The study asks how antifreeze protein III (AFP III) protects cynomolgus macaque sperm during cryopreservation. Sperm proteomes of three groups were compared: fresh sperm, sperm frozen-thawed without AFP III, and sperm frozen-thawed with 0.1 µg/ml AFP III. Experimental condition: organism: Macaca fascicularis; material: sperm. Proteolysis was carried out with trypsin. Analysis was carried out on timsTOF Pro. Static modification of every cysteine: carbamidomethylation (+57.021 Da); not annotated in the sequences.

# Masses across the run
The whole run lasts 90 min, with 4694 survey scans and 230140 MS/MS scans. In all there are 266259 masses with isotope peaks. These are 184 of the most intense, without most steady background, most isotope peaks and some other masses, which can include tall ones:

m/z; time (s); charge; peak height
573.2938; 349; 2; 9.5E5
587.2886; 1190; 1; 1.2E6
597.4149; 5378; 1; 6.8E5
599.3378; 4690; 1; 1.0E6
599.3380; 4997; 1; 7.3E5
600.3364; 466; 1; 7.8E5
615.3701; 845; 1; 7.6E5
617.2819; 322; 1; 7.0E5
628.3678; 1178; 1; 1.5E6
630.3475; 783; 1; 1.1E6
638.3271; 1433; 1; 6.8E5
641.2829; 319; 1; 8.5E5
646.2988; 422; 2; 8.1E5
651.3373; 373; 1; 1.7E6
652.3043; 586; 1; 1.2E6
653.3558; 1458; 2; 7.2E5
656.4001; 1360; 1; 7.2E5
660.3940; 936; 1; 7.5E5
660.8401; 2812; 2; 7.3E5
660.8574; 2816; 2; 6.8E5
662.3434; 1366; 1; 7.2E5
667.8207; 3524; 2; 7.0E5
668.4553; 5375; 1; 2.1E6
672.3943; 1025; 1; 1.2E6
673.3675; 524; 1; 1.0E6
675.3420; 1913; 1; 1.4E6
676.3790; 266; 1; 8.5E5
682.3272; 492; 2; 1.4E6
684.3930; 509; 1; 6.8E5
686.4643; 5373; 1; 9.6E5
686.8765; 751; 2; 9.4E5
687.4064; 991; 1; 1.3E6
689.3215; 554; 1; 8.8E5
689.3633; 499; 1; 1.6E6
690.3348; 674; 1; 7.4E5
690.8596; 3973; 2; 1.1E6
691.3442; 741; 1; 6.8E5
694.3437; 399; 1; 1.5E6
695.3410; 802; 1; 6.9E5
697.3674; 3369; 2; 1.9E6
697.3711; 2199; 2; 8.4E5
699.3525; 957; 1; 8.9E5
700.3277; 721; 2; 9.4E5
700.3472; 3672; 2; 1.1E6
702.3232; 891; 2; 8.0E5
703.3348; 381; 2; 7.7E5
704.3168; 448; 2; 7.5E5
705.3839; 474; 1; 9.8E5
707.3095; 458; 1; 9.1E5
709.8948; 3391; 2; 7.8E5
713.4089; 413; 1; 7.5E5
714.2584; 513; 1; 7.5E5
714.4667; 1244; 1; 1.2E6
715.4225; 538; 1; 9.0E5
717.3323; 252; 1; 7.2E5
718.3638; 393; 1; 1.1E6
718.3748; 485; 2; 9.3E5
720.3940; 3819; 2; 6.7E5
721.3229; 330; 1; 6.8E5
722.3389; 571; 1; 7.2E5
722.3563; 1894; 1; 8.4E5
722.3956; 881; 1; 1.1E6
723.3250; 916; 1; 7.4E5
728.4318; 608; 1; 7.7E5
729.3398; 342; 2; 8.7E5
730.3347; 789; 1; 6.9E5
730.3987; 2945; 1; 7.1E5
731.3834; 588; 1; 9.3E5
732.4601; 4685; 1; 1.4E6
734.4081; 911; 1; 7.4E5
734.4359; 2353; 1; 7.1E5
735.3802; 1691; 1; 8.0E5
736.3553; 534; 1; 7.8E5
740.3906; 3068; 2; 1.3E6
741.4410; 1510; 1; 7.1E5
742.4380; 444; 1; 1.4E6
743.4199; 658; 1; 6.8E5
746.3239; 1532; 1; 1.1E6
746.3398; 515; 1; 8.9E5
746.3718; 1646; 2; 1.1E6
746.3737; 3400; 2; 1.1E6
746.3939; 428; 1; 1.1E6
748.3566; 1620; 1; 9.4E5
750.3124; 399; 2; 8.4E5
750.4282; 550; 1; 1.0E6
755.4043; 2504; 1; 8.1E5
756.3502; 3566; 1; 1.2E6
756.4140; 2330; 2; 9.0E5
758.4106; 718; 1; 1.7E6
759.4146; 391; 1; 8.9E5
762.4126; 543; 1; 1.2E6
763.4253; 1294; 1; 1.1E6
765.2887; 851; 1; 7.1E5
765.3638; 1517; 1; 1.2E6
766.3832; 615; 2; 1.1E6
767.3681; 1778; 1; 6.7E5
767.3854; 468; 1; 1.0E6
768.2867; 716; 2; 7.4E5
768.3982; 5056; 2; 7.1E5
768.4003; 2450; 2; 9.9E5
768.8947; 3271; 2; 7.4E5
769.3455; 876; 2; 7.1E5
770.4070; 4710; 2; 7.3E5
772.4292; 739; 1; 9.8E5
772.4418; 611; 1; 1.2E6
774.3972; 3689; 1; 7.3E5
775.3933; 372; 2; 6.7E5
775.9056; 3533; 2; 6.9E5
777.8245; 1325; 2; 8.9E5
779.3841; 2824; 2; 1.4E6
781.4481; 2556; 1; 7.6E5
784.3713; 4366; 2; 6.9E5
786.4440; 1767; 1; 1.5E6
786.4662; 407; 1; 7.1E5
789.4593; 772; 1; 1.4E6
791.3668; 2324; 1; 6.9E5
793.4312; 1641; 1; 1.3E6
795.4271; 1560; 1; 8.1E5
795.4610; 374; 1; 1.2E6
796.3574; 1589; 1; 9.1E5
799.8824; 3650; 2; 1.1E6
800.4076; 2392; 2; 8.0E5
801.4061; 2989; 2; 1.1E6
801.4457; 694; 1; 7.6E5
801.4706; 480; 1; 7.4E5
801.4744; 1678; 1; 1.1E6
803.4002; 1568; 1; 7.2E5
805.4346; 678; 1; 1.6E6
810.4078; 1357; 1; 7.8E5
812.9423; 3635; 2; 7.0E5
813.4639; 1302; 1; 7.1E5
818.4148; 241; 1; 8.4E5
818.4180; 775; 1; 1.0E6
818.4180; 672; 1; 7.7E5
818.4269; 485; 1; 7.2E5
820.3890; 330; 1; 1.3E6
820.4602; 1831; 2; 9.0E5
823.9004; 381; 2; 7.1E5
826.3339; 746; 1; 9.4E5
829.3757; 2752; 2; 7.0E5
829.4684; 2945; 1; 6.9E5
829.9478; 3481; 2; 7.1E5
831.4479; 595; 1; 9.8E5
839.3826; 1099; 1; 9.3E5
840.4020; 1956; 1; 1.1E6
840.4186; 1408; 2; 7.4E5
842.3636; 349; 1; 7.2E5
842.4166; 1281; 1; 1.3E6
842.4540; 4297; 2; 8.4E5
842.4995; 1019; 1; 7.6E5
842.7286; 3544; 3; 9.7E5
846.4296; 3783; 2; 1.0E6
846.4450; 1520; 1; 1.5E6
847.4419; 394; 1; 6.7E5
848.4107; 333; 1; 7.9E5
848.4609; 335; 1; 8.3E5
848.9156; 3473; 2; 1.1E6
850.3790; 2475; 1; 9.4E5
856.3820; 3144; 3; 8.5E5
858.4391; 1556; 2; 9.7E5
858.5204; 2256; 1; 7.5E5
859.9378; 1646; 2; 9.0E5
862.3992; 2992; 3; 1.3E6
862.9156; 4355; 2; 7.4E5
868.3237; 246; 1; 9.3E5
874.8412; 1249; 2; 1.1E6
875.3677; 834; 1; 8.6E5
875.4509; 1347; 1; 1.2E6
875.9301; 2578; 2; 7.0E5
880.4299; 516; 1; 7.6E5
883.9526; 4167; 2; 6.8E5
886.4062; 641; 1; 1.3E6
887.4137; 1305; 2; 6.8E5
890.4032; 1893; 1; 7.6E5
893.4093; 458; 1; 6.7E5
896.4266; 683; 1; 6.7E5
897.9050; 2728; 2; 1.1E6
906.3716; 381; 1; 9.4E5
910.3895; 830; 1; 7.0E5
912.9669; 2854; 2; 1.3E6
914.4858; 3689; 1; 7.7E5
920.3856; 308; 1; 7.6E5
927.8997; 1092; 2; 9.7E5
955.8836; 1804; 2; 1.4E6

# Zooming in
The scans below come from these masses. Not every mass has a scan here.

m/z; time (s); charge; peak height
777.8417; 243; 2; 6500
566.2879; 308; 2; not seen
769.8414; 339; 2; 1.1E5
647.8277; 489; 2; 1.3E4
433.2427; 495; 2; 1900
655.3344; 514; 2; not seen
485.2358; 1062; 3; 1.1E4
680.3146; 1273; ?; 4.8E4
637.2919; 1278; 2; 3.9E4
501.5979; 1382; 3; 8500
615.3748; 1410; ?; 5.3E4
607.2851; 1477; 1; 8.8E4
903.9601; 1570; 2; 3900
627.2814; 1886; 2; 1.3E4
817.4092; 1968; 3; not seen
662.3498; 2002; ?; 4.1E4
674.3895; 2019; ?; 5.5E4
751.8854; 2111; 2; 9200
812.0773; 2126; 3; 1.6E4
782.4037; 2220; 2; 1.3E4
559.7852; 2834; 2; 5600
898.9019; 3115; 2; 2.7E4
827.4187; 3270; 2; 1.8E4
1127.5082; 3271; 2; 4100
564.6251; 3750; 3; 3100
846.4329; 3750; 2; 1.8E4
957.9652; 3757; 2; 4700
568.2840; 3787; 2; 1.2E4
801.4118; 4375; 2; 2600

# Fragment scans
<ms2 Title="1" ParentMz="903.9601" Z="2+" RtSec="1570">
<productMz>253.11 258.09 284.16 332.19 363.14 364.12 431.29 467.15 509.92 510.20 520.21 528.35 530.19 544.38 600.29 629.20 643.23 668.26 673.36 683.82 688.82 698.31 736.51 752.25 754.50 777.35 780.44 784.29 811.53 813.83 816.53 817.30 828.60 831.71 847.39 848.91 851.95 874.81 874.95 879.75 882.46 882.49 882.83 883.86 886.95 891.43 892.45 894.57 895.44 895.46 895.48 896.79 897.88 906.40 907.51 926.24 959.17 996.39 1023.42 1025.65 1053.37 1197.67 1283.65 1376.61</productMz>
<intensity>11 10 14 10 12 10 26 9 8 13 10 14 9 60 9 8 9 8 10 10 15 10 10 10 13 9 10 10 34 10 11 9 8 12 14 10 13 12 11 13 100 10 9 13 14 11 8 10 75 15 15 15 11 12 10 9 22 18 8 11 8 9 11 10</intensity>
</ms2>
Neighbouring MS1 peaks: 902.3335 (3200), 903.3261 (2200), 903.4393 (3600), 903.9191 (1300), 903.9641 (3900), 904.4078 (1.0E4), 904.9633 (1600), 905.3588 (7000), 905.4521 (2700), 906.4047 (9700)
Candidates, best first: {"HNEETGDNVGPLIIK[+43.0058]K": "speculative, 25%", "HNEETGDNVGPLIIKK[+43.0058]": "speculative, 10%"}
The doubt is over which residue is modified.
Peak annotations, assuming the first: y4 (544.38) | y7 (811.53) | y3 (431.29) | b9 (996.39) | b13 2+ (688.82) | precursor-NH3 2+ (895.46) | b4 (510.20) | y6 (754.50) | b3-H2O (363.14) | b3-NH3 (364.12) | b13 (1376.61) | b6 (668.26)

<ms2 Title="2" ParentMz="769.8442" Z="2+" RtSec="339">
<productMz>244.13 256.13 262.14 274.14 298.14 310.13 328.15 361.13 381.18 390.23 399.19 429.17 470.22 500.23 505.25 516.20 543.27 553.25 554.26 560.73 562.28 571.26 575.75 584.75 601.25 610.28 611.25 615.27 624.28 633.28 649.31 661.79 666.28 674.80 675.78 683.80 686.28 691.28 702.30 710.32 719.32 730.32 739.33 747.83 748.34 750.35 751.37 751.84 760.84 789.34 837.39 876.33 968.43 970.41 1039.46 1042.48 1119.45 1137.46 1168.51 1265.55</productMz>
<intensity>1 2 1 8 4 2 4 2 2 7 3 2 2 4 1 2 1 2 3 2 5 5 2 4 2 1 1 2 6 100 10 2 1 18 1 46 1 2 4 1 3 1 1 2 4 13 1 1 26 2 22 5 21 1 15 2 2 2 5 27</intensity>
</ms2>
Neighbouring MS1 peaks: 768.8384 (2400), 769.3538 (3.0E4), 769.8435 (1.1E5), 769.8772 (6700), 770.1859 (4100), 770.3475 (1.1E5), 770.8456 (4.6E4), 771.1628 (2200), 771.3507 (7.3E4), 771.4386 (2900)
Candidates, best first: {"TATPEAMSTSGDKDK": "firm, 99%"}
Peak annotations: y12 2+ (633.28) | y13 2+ (683.80) | y12 (1265.55) | precursor-H2O 2+ (760.84) | y8 (837.39) | y9 (968.43) | y13-H2O 2+ (674.80) | y10 (1039.46) | y7 (750.35) | y6 (649.31) | b3 (274.14) | y3 (390.23) | y12-H2O 2+ (624.28) | y5 (562.28) | y11 (1168.51) | b6 (571.26) | y11 2+ (584.75) | b7 (702.30) | PEA internal (298.14) | TPE internal (328.15) | b5 (500.23) | y14 2+ (719.32) | PEAM internal (429.17) | b6-H2O (553.25) | b8 (789.34) | PEAMS internal (516.20) | b3-H2O (256.13) | TSGD internal (361.13) | TPE-H2O internal (310.13) | y11-H2O 2+ (575.75) | a6 (543.27) | y4 (505.25) | y2 (262.14) | y2-H2O (244.13) | y14-H2O 2+ (710.32)

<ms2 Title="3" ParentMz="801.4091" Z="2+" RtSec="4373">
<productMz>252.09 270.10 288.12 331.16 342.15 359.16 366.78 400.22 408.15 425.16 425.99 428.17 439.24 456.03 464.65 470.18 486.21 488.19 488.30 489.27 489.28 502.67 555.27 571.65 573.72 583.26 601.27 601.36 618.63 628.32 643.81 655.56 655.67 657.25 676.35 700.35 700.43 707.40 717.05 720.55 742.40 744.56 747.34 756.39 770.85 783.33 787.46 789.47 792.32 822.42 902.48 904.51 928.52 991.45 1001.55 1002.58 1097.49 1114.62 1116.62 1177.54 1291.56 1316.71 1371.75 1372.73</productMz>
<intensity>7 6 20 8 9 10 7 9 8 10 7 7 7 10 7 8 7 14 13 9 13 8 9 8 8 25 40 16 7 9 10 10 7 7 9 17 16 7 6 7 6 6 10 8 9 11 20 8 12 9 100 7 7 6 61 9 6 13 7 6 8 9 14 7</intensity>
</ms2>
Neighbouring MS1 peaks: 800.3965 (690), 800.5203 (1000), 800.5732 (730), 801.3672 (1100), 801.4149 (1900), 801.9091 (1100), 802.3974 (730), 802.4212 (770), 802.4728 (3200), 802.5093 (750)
Candidates, best first: {"TEGAELVDSVLDVVR": "firm, 99%"}
Peak annotations: y8 (902.48) | y9 (1001.55) | b6 (601.27) | b6-H2O (583.26) | b3 (288.12) | y7 (787.46) | b7 (700.35) | y6 (700.43) | y5 (601.36) | b5 (488.19) | y13 (1371.75) | y10 (1114.62) | b4 (359.16) | a4 (331.16) | b5-H2O (470.18) | b3-H2O (270.10)

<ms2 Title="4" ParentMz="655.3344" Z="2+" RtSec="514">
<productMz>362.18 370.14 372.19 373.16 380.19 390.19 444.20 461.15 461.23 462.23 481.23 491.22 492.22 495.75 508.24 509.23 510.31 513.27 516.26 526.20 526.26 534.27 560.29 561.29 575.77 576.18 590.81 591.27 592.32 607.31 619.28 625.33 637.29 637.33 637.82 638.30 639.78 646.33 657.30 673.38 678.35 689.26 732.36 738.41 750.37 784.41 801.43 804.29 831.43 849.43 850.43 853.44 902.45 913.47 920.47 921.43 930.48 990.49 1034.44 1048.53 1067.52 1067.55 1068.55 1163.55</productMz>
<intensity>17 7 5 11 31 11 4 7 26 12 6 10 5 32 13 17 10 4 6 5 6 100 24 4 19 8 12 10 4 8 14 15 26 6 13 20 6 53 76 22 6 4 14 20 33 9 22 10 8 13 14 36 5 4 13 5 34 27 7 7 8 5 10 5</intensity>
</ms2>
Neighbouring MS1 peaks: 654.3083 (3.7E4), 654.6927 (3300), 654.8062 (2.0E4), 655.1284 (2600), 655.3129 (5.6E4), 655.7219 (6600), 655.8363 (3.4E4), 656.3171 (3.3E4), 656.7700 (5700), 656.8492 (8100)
Candidates, best first: {"ELHEQLVAQDK": "firm, 99%"}
Peak annotations: y9 2+ (534.27) | precursor-H2O 2+ (646.33) | y8 (930.48) | b6 (750.37) | b3 (380.19) | b5 (637.29) | y4 (461.23) | y5 (560.29) | y6 (673.38) | y7 (801.43) | b3-H2O (362.18) | b4 (509.23) | b6-H2O (732.36) | b5-H2O (619.28) | b7 13C (850.43) | b7 (849.43) | LHEQ internal (508.24) | b8 (920.47) | y10 2+ (590.81) | y3 (390.19) | y3-NH3 (373.16) | b4-H2O (491.22) | y7-NH3 (784.41) | b7-H2O (831.43) | y9 (1067.52) | b9 (1048.53) | a4 (481.23) | b9-NH3 2+ (516.26) | b8-H2O (902.45) | y3-H2O (372.19) | b10 (1163.55) | y4-NH3 (444.20)

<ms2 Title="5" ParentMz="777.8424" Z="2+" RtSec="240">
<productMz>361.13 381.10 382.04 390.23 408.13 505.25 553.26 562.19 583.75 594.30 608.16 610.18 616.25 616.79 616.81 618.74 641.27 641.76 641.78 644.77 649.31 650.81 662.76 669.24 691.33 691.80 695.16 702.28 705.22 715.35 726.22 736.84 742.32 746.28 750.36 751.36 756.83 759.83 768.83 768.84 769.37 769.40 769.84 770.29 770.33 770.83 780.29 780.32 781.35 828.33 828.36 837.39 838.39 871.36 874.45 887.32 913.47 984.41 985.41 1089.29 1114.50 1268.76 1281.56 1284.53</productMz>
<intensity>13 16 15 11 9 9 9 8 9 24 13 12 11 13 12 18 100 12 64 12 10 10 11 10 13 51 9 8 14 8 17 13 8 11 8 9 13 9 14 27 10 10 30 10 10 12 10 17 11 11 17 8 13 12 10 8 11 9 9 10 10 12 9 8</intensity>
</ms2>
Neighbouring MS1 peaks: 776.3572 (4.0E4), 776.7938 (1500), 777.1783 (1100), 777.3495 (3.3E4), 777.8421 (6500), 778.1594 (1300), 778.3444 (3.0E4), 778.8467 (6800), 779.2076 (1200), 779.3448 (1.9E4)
Compared with scan 2, the neutral mass is about 16.00 Da heavier. Recurring here: scan 2's y3, y4, y6, y7 and y8. Moved by the same mass, divided by the ion's charge: that scan's y9 to 984.41, y12 to 1281.56, y12 2+ to 641.27, y13 2+ to 691.80.
Candidates, best first: {"TATPEAM[+15.9949]STSGDKDK": "firm, 99%"}
Peak annotations: y12 2+ (641.27) | y13 2+ (691.80) | precursor-H2O 2+ (768.84) | y3 (390.23) | y6 (649.31) | y11-H2O 2+ (583.75) | b6-H2O (553.26) | y9 13C (985.41) | y4 (505.25) | y12 (1281.56) | y9 (984.41) | y7 (750.36) | y8 (837.39)

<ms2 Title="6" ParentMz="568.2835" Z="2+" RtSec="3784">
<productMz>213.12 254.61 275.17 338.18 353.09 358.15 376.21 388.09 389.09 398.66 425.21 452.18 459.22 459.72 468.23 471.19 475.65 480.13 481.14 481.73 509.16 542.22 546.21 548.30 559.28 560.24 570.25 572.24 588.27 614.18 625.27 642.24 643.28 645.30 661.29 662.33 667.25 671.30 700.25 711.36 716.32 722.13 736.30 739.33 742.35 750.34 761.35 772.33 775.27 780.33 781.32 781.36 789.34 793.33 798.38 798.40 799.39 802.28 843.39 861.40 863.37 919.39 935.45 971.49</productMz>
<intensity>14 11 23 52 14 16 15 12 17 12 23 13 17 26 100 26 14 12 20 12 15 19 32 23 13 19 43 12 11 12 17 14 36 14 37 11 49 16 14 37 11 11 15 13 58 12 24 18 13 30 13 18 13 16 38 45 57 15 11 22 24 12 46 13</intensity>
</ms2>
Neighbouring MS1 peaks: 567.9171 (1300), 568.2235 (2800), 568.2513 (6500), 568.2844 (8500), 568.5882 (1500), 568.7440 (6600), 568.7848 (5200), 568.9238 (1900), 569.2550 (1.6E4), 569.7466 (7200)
Candidates, best first: {"TVHSYTATQK": "firm, 99%"}
Peak annotations: y8 2+ (468.23) | b7-H2O (742.35) | b3 (338.18) | y8 (935.45) | y7 (798.40) | y6 (711.36) | y5 (548.30) | b4 (425.21) | y2 (275.17) | b8 (861.40) | y7-NH3 (781.36) | y8-H2O 2+ (459.22) | b6-H2O (671.30) | y3 (376.21) | precursor-H2O 2+ (559.28) | b8-H2O (843.39) | b5 (588.27)

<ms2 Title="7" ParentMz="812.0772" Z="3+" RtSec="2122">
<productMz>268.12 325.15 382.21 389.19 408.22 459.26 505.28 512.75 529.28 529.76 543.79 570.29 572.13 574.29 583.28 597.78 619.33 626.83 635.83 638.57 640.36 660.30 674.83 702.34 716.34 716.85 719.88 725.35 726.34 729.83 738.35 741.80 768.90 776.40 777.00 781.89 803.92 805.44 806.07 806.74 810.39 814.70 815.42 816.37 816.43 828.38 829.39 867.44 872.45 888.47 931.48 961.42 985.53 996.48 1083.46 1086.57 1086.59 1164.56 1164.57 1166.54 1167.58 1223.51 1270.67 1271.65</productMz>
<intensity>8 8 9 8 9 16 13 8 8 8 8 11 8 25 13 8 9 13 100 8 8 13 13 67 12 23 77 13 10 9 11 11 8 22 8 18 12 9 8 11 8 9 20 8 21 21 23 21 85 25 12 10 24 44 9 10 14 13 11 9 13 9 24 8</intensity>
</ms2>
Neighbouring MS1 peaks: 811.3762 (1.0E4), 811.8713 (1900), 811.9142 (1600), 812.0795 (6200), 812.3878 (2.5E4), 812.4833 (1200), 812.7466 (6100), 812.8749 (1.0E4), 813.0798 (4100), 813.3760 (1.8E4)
Candidates, best first: {"MKEPSSPAPAPAPSTLGLQDGNLR": "firm, 99%"}
Peak annotations: y12 2+ (635.83) | y8 (872.45) | y14 2+ (719.88) | y6 (702.34) | b10 (996.48) | y5 (574.29) | y9 (985.53) | y12 (1270.67) | b15-NH3 2+ (716.85) | b8 (828.38) | y7 (815.42) | b16 2+ (781.89) | y4 (459.26) | y10 (1086.59) | b14 2+ (674.83) | b15 2+ (725.35) | b6 (660.30) | y12-H2O 2+ (626.83) | y19 2+ (931.48) | b15-H2O 2+ (716.34) | y16 2+ (803.92) | b12 (1164.57) | y7 2+ (408.22) | b17 2+ (810.39) | y10 2+ (543.79) | b3 (389.19) | precursor-H2O 3+ (806.07)

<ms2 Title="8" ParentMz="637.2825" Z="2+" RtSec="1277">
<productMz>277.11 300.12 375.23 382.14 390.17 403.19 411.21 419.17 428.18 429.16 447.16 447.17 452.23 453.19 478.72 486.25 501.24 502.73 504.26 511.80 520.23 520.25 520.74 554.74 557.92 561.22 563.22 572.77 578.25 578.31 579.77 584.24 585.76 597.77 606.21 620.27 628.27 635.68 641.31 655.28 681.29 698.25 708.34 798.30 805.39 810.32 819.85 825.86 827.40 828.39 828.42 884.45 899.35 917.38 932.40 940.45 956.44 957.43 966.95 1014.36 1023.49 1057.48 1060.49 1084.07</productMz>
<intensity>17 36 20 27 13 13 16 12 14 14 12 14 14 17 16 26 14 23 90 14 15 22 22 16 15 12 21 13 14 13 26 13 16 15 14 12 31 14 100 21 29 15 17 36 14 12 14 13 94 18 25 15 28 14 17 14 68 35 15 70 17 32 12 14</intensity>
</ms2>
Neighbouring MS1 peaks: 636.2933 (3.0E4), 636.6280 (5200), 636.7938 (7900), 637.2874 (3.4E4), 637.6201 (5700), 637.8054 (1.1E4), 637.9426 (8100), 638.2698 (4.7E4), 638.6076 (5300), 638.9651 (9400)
Candidates, best first: {"DTTEWHEDLK": "firm, 99%"}
Peak annotations: y5 (641.31) | y6 (827.40) | y4 (504.26) | b8 (1014.36) | y7 (956.44) | b3-H2O (300.12) | y8 (1057.48) | precursor-H2O 2+ (628.27) | b7 (899.35) | y4-H2O (486.25) | y9 2+ (579.77) | y8-H2O 2+ (520.25) | y8-NH3 2+ (520.74) | y3 (375.23) | y7 2+ (478.72) | b4-H2O (429.16) | b4 (447.17) | a4 (419.17)

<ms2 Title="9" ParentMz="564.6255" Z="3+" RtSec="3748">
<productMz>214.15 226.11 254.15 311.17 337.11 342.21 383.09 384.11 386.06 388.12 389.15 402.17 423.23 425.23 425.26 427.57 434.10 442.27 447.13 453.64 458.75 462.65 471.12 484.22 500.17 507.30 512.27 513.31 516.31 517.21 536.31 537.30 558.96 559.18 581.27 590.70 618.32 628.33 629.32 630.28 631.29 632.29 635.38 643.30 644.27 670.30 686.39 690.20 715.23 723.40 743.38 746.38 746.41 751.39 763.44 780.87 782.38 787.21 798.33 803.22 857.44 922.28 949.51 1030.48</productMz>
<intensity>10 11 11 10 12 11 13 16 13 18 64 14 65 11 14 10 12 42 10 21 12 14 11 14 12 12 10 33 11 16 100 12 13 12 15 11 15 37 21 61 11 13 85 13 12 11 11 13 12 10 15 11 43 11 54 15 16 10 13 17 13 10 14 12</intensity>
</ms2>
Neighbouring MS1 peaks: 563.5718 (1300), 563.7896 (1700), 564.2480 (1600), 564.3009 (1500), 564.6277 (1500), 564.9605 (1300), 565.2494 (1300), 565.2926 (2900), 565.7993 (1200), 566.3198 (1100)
Candidates, best first: {"IQCLDLGEQVLTFR": "firm, 99%"}
Peak annotations: y4 (536.31) | y5 (635.38) | y3 (423.23) | CLD internal (389.15) | b5 (630.28) | y6 (763.44) | y6-NH3 (746.41) | b7-H2O (782.38) | QCLD internal (517.21) | b6 (743.38) | y8 (949.51) | b3 (402.17) | precursor-NH3 3+ (558.96) | a2 (214.15)

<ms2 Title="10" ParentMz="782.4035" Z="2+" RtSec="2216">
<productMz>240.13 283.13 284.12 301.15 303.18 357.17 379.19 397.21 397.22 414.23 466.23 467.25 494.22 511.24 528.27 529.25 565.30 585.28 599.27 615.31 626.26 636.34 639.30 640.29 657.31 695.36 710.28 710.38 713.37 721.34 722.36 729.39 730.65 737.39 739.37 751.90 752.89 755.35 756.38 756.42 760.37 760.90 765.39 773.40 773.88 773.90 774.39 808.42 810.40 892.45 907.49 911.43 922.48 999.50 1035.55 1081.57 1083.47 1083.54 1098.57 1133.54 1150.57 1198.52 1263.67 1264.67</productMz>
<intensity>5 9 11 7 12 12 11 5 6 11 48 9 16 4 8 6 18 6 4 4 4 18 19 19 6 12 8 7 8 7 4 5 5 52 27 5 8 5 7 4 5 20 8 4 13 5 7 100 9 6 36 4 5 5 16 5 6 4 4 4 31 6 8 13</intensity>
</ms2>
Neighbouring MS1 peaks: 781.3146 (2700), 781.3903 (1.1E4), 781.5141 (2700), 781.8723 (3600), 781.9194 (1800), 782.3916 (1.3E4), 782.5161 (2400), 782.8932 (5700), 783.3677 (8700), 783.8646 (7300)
Candidates, best first: {"[+43.0058]-EKLDQVATAVYQR": "tentative, 45%", "EK[+43.0058]LDQVATAVYQR": "tentative, 40%"}
The doubt is over which residue is modified.
Peak annotations, assuming the first: y7 (808.42) | y6 (737.39) | y3 (466.23) | y8 (907.49) | y10 (1150.57) | b6-NH3 (739.37) | b5-NH3 (640.29) | b5-H2O (639.30) | y5 (636.34) | y4 (565.30) | y9 (1035.55) | precursor-NH3 2+ (773.88) | y2 (303.18) | LDQ internal (357.17) | b3 (414.23) | b2-NH3 (284.12) | b7-NH3 (810.40) | b2-H2O (283.13) | y11 (1263.67) | b6 (756.38) | b2 (301.15) | b5 (657.31) | b4 (529.25) | b3-NH3 (397.21) | precursor-H2O 2+ 13C (773.90) | b9 (999.50) | precursor-H2O 2+ (773.40) | y10-NH3 (1133.54) | b10 (1098.57) | b8-NH3 (911.43)

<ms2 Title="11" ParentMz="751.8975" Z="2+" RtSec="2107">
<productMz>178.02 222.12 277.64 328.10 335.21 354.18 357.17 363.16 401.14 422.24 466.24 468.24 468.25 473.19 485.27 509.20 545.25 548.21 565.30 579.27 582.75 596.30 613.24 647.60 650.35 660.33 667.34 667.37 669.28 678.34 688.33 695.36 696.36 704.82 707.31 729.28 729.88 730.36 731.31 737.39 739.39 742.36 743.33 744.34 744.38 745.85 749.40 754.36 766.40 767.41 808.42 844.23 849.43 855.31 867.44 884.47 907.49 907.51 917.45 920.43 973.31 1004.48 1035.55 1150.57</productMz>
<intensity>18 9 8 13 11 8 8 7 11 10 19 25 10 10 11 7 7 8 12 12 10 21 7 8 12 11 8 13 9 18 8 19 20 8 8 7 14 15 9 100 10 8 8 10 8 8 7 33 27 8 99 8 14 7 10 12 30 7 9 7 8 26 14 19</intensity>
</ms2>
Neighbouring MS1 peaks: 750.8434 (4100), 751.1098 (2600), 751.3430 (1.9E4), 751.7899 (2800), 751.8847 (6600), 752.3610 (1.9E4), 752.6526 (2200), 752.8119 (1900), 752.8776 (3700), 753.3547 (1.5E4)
Candidates, best first: {"[-18.0106]-EKLDQVATAVYQR": "fair, 70%"}
Peak annotations: y6 (737.39) | y7 (808.42) | y8 (907.49) | b7 (766.40) | b4 (468.24) | b5 (596.30) | y10 (1150.57) | y3 (466.24) | b6 (695.36) | b6-NH3 (678.34) | y9 (1035.55) | b8-H2O (849.43) | a6 (667.37) | y4 (565.30) | b5-NH3 (579.27) | b2-H2O (222.12) | LDQ internal (357.17)

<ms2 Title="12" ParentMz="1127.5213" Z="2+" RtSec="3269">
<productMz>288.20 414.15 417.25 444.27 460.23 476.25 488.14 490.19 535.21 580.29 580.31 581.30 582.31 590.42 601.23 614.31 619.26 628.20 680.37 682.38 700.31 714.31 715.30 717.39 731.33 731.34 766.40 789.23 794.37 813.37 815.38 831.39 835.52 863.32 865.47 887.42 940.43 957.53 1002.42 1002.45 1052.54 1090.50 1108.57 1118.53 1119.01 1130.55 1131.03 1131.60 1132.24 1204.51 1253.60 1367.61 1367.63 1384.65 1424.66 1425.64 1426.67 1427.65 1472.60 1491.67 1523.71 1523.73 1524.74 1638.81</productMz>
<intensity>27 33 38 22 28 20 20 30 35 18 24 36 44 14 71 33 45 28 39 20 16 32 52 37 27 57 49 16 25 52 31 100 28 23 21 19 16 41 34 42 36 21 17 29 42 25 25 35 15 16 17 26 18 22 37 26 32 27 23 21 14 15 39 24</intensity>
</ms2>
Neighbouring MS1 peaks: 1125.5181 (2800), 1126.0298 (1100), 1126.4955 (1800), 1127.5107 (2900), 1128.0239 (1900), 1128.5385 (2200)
Candidates, best first: {"QTDCLLVGDSDGQVSVYELR": "firm, 99%"}
Peak annotations: b5-NH3 (601.23) | b6 (731.34) | b7-NH3 (813.37) | y6 (766.40) | b9 (1002.45) | precursor-NH3 2+ (1119.01) | y3 (417.25) | y13 (1424.66) | b6-NH3 (714.31) | TDCL internal (490.19) | precursor-H2O 2+ (1118.53) | y2 (288.20) | y4 (580.31) | y7 (865.47) | b4-NH3 (488.14) | b8 (887.42) | y12 (1367.63) | b11 (1204.51) | y14 (1523.73)

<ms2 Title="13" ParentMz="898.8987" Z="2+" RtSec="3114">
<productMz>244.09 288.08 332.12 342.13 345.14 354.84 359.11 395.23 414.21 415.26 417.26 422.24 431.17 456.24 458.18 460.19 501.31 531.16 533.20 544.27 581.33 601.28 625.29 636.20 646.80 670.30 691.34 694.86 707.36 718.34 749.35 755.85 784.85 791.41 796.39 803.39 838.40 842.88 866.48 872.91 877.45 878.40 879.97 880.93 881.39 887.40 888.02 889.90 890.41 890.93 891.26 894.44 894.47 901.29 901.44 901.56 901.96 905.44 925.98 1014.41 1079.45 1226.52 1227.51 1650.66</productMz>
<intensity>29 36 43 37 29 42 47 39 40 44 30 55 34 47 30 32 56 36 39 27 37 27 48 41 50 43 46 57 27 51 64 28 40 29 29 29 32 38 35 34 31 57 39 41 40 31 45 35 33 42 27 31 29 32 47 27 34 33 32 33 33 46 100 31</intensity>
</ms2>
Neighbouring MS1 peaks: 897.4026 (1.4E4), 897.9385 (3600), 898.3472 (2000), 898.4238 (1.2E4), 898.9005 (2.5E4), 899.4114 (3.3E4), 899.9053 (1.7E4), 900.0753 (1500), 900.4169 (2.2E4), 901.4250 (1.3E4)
Candidates, best first: {"DGDAVLFSDESEHFTK": "fair, 70%"}
Peak annotations: b7 (718.34) | b4 (359.11) | y10 (1226.52) | y11 2+ (670.30) | y3 (395.23) | b3 (288.08) | precursor-H2O 2+ (889.90) | y9 (1079.45) | b15 (1650.66) | b5 (458.18)

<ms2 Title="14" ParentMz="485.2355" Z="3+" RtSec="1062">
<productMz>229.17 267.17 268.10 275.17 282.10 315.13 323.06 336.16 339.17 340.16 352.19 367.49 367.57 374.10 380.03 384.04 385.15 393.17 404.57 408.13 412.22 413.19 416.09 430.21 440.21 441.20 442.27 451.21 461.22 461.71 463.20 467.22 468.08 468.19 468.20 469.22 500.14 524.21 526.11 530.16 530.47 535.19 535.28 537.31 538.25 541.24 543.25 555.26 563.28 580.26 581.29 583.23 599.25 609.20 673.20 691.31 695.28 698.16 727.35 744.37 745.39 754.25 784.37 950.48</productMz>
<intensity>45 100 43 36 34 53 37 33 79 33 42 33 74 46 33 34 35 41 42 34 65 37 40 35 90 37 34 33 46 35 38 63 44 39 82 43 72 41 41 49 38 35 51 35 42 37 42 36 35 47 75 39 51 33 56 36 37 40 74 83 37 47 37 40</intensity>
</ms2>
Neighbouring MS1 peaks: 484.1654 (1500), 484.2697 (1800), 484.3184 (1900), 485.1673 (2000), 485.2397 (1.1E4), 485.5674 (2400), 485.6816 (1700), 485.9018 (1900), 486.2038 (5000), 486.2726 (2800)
Candidates, best first: {"[-17.0265]-QINELEGQFHQK": "good, 90%"}
Peak annotations: a4 (440.21) | y6 (744.37) | b4 (468.20) | b3 (339.17) | b5 (581.29) | y6-NH3 (727.35) | y3 (412.22) | y2 (275.17) | b5-H2O (563.28)

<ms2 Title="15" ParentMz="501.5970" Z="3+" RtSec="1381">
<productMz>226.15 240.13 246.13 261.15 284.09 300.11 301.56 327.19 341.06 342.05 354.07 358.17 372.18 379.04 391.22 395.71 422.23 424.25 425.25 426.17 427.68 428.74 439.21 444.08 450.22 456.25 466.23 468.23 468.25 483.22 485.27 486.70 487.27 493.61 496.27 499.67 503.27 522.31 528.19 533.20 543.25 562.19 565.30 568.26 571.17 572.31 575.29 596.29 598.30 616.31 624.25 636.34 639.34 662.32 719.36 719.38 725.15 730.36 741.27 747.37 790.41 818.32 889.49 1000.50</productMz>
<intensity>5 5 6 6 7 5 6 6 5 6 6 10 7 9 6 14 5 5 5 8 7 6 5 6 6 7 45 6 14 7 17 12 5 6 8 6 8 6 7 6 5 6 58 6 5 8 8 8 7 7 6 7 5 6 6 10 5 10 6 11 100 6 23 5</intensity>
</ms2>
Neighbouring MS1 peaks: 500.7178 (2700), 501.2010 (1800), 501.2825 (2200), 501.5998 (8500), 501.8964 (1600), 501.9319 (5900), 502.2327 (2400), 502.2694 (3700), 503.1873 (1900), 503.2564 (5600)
Candidates, best first: {"EKLDQVAT[-18.0106]AVYQR": "good, 90%"}
Peak annotations: y7 (790.41) | y4 (565.30) | y3 (466.23) | y8 (889.49) | KLDQ internal (485.27) | y7 2+ (395.71) | y6 (719.38) | b5-H2O (596.29) | y5 (636.34) | b4-H2O (468.23) | b2-H2O (240.13) | y9-NH3 (1000.50)

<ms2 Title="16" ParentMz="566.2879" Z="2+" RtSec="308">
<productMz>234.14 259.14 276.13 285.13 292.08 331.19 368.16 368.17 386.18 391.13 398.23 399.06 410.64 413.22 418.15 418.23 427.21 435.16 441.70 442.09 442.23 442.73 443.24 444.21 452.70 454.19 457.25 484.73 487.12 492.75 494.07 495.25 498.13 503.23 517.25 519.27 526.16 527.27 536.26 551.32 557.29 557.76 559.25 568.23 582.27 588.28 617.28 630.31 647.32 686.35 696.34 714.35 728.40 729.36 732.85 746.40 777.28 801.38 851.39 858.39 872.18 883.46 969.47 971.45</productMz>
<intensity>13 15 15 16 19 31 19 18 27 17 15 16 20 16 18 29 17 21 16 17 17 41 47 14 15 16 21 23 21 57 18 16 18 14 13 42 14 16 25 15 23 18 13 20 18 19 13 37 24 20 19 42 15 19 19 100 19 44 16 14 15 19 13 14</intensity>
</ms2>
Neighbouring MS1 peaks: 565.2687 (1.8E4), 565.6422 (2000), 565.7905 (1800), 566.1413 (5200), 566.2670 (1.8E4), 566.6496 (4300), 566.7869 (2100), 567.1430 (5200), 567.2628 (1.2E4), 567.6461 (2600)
Candidates, best first: {"FTHVQTSPSK": "firm, 99%"}
Peak annotations: y7 (746.40) | y9 2+ (492.75) | b7 (801.38) | y5 (519.27) | b6 (714.35) | y3 (331.19) | y4 (418.23) | b3 (386.18) | y6 (647.32) | a6 (686.35) | y8 (883.46) | b6-H2O (696.34) | b3-H2O (368.17) | y8 2+ (442.23) | y2 (234.14)

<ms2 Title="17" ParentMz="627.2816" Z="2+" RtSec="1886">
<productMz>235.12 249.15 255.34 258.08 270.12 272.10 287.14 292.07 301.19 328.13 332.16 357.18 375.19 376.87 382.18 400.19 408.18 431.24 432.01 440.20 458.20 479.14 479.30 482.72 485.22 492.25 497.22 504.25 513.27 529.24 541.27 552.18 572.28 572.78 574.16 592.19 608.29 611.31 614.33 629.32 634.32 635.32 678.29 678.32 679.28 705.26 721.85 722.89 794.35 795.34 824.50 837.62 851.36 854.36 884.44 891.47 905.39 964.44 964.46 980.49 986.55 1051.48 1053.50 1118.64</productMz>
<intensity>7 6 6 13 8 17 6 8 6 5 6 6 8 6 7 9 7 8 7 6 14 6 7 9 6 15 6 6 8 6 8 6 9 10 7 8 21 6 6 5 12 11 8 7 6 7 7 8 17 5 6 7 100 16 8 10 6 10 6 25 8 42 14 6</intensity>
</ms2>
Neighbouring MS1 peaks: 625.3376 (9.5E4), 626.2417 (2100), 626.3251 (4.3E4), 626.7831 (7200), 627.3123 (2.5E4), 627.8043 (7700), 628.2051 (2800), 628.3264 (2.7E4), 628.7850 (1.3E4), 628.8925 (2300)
Candidates, best first: {"AMSIGCMENLK": "firm, 99%"}
Peak annotations: y7 (851.36) | y9 (1051.48) | y6 (794.35) | b3-H2O (272.10) | y5 (634.32) | y8 (964.46) | MSI internal (332.16) | ENL internal (357.18)

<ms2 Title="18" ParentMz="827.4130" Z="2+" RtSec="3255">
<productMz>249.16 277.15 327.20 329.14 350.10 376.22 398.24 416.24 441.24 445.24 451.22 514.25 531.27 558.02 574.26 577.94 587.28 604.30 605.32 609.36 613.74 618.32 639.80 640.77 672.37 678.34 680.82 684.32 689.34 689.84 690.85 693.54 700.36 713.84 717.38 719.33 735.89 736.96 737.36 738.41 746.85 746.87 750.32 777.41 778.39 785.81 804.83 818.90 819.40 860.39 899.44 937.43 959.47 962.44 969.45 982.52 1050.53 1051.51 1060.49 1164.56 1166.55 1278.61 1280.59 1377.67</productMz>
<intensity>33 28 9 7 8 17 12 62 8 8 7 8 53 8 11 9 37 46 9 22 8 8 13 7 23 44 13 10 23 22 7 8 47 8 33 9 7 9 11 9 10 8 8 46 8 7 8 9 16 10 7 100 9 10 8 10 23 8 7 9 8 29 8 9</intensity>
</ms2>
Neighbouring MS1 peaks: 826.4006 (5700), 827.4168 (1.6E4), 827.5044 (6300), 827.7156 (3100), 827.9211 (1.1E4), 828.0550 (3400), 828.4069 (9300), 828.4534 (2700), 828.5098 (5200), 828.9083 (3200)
Candidates, best first: {"YLVNNICVFDPTAK": "firm, 99%"}
Peak annotations: y8 (937.43) | y4 (416.24) | y5 (531.27) | b6-NH3 (700.36) | b5 (604.30) | y7 (777.41) | y6 (678.34) | b5-NH3 (587.28) | a2 (249.16) | b6 (717.38) | y11 (1278.61) | b2 (277.15) | y12 2+ (689.34) | y9 (1050.53) | b3 (376.22) | precursor-NH3 2+ 13C (819.40) | y11 2+ (639.80) | y12-NH3 2+ (680.82) | y4-H2O (398.24) | y13-NH3 2+ (737.36) | y10-NH3 2+ (574.26) | b7-NH3 (860.39) | y12 (1377.67) | precursor-NH3 2+ (818.90) | y10 (1164.56) | LVN internal (327.20) | b8-NH3 (959.47) | y5-NH3 (514.25) | LVNN internal (441.24)

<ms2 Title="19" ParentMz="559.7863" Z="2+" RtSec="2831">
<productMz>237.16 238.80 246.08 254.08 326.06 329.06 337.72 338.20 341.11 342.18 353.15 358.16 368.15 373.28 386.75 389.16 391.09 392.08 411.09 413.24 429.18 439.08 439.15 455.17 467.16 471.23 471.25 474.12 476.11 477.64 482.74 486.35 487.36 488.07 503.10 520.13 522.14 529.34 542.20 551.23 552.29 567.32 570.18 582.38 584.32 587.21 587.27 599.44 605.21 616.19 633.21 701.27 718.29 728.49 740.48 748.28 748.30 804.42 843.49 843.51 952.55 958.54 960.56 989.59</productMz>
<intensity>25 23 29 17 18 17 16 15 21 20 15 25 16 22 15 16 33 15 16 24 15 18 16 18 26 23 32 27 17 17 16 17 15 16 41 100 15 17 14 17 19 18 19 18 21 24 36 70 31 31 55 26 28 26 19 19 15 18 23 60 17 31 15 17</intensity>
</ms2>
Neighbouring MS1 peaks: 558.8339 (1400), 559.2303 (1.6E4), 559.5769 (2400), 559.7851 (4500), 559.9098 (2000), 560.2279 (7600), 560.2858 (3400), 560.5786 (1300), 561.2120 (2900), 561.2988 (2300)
Candidates, best first: {"CDDELILIK": "firm, 99%"}
Peak annotations: b4 (520.13) | y5 (599.44) | y7 (843.51) | b5 (633.21) | b3 (391.09) | y8 (958.54) | y6 (728.49) | DEL internal (358.16) | y3 (373.28)

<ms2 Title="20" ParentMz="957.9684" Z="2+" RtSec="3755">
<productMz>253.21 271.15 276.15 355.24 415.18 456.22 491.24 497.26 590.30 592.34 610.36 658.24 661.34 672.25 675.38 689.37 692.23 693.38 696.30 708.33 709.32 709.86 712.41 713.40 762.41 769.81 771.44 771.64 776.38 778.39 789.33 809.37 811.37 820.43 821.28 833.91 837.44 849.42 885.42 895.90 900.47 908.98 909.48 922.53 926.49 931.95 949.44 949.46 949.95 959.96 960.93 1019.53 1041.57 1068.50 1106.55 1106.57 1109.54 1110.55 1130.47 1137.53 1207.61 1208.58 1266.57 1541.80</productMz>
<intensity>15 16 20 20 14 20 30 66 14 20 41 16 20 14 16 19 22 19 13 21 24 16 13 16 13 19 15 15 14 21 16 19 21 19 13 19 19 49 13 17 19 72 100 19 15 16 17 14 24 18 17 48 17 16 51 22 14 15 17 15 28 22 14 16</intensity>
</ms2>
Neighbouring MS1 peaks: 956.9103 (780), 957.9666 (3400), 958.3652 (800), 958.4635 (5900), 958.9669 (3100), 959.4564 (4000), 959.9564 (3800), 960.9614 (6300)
Candidates, best first: {"S[+79.9663]SIINLTSGLATSVTNEK": "fair, 70%", "SS[+79.9663]IINLTSGLATSVTNEK": "speculative, 15%"}
The doubt is over which residue is modified.
Peak annotations, assuming the first: precursor-H3PO4 2+ 13C (909.48) | precursor-H3PO4 2+ (908.98) | b5-H3PO4 (497.26) | y8 (849.42) | y10 (1019.53) | b6-H3PO4 (610.36) | y4 (491.24) | y12 (1207.61) | precursor-NH3 2+ 13C (949.95) | y11 (1106.57) | y7 (778.39) | b6 (708.33) | y2 (276.15) | b7 (809.37) | b16-H3PO4 (1541.80) | b11 (1137.53) | a11 13C (1110.55) | y5 (590.30) | a11 (1109.54) | precursor-NH3 2+ (949.46)

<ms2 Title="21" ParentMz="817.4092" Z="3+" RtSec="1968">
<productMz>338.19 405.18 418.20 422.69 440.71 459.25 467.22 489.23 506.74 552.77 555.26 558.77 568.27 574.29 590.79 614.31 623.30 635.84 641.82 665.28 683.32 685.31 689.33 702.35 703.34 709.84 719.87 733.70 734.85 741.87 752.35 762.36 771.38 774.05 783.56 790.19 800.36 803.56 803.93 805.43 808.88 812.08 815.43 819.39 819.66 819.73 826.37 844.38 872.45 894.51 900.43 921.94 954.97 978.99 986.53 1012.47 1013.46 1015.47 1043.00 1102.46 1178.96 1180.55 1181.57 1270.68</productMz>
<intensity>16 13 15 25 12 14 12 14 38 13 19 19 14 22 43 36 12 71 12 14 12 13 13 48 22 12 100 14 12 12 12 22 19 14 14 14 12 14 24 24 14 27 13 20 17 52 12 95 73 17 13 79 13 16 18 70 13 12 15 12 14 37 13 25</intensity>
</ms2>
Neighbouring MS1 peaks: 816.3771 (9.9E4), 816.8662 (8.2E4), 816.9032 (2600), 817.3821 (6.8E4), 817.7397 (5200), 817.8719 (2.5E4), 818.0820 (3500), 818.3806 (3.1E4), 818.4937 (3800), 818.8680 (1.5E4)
Against scan 7, the neutral mass is about 16.00 Da heavier. Shared peaks include that scan's y5, y6, y7, y8, y12, y12 2+, y14 2+ and y16 2+. Moved by the same mass: that scan's b3 to 405.18, b8 to 844.38, b10 to 1012.47, b12 to 1180.55.
Candidates, best first: {"M[+15.9949]KEPSSPAPAPAPSTLGLQDGNLR": "good, 90%"}
Peak annotations: y14 2+ (719.87) | b8 (844.38) | y8 (872.45) | y12 2+ (635.84) | b10 (1012.47) | y6 (702.35) | b12 2+ (590.79) | b10 2+ (506.74) | b12 (1180.55) | b8 2+ (422.69) | y12 (1270.68) | y16 2+ (803.93) | y5 (574.29) | b11 2+ (555.26) | b3 (405.18) | y7 (815.43) | y6-NH3 (685.31) | b8-H2O (826.37)

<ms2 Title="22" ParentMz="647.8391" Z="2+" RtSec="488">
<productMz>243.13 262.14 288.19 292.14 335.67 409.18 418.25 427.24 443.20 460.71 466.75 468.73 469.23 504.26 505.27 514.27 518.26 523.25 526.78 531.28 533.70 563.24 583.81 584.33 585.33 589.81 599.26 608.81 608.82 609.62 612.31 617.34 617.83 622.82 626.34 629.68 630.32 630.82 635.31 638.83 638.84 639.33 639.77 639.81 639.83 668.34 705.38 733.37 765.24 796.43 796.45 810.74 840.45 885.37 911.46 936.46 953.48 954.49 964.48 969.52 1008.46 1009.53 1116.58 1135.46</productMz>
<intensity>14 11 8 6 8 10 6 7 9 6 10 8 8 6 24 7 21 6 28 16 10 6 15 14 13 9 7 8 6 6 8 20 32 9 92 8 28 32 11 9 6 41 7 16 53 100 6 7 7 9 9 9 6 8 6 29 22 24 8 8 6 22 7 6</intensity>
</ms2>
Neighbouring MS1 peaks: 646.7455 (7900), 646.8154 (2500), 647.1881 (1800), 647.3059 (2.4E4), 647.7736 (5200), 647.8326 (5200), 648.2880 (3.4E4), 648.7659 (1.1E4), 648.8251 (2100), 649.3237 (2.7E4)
Candidates, best first: unknown

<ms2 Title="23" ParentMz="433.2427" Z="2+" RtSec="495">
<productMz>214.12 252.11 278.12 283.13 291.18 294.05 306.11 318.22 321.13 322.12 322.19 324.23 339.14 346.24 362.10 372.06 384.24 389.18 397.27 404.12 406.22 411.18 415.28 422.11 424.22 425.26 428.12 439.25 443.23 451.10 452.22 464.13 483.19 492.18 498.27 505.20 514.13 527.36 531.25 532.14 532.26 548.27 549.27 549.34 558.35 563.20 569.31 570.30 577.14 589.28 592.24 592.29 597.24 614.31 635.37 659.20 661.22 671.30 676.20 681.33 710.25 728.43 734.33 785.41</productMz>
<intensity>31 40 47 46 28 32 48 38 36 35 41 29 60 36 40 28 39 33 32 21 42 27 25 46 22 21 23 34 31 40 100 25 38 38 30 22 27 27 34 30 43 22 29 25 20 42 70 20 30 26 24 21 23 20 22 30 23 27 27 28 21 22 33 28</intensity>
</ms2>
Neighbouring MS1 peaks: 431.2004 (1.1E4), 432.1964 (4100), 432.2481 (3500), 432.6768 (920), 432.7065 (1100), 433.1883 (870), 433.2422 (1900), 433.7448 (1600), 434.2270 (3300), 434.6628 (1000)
Candidates, best first: {"HGGSIPLGK": "good, 95%"}
Peak annotations: b5 (452.22) | b4 (339.14) | b3 (252.11) | b4-H2O (321.13) | b6-H2O (531.25) | b6 (549.27) | y5 (527.36) | a5 (424.22) | y8 (728.43)

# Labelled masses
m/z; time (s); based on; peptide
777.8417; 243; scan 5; TATPEAM[+15.9949]STSGDKDK
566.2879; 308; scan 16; FTHVQTSPSK
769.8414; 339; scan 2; TATPEAMSTSGDKDK
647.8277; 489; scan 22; unlabelled
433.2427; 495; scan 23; HGGSIPLGK
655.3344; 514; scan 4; ELHEQLVAQDK
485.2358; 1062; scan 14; [-17.0265]-QINELEGQFHQK
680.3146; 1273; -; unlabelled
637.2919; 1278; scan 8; DTTEWHEDLK
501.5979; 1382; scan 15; EKLDQVAT[-18.0106]AVYQR
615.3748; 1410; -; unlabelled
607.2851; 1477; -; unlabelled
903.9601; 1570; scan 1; HNEETGDNVGPLIIK[+43.0058]K (only a guess)
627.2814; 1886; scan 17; AMSIGCMENLK
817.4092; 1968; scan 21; M[+15.9949]KEPSSPAPAPAPSTLGLQDGNLR
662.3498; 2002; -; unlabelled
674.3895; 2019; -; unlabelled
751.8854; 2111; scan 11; [-18.0106]-EKLDQVATAVYQR (uncertain)
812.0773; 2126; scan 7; MKEPSSPAPAPAPSTLGLQDGNLR
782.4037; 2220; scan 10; [+43.0058]-EKLDQVATAVYQR (site uncertain)
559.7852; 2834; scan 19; CDDELILIK
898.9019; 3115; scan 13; DGDAVLFSDESEHFTK (uncertain)
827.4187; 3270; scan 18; YLVNNICVFDPTAK
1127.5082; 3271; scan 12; QTDCLLVGDSDGQVSVYELR
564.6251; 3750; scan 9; IQCLDLGEQVLTFR
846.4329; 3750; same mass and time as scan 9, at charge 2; IQCLDLGEQVLTFR
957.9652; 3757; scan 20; S[+79.9663]SIINLTSGLATSVTNEK (site uncertain)
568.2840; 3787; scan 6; TVHSYTATQK
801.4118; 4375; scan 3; TEGAELVDSVLDVVR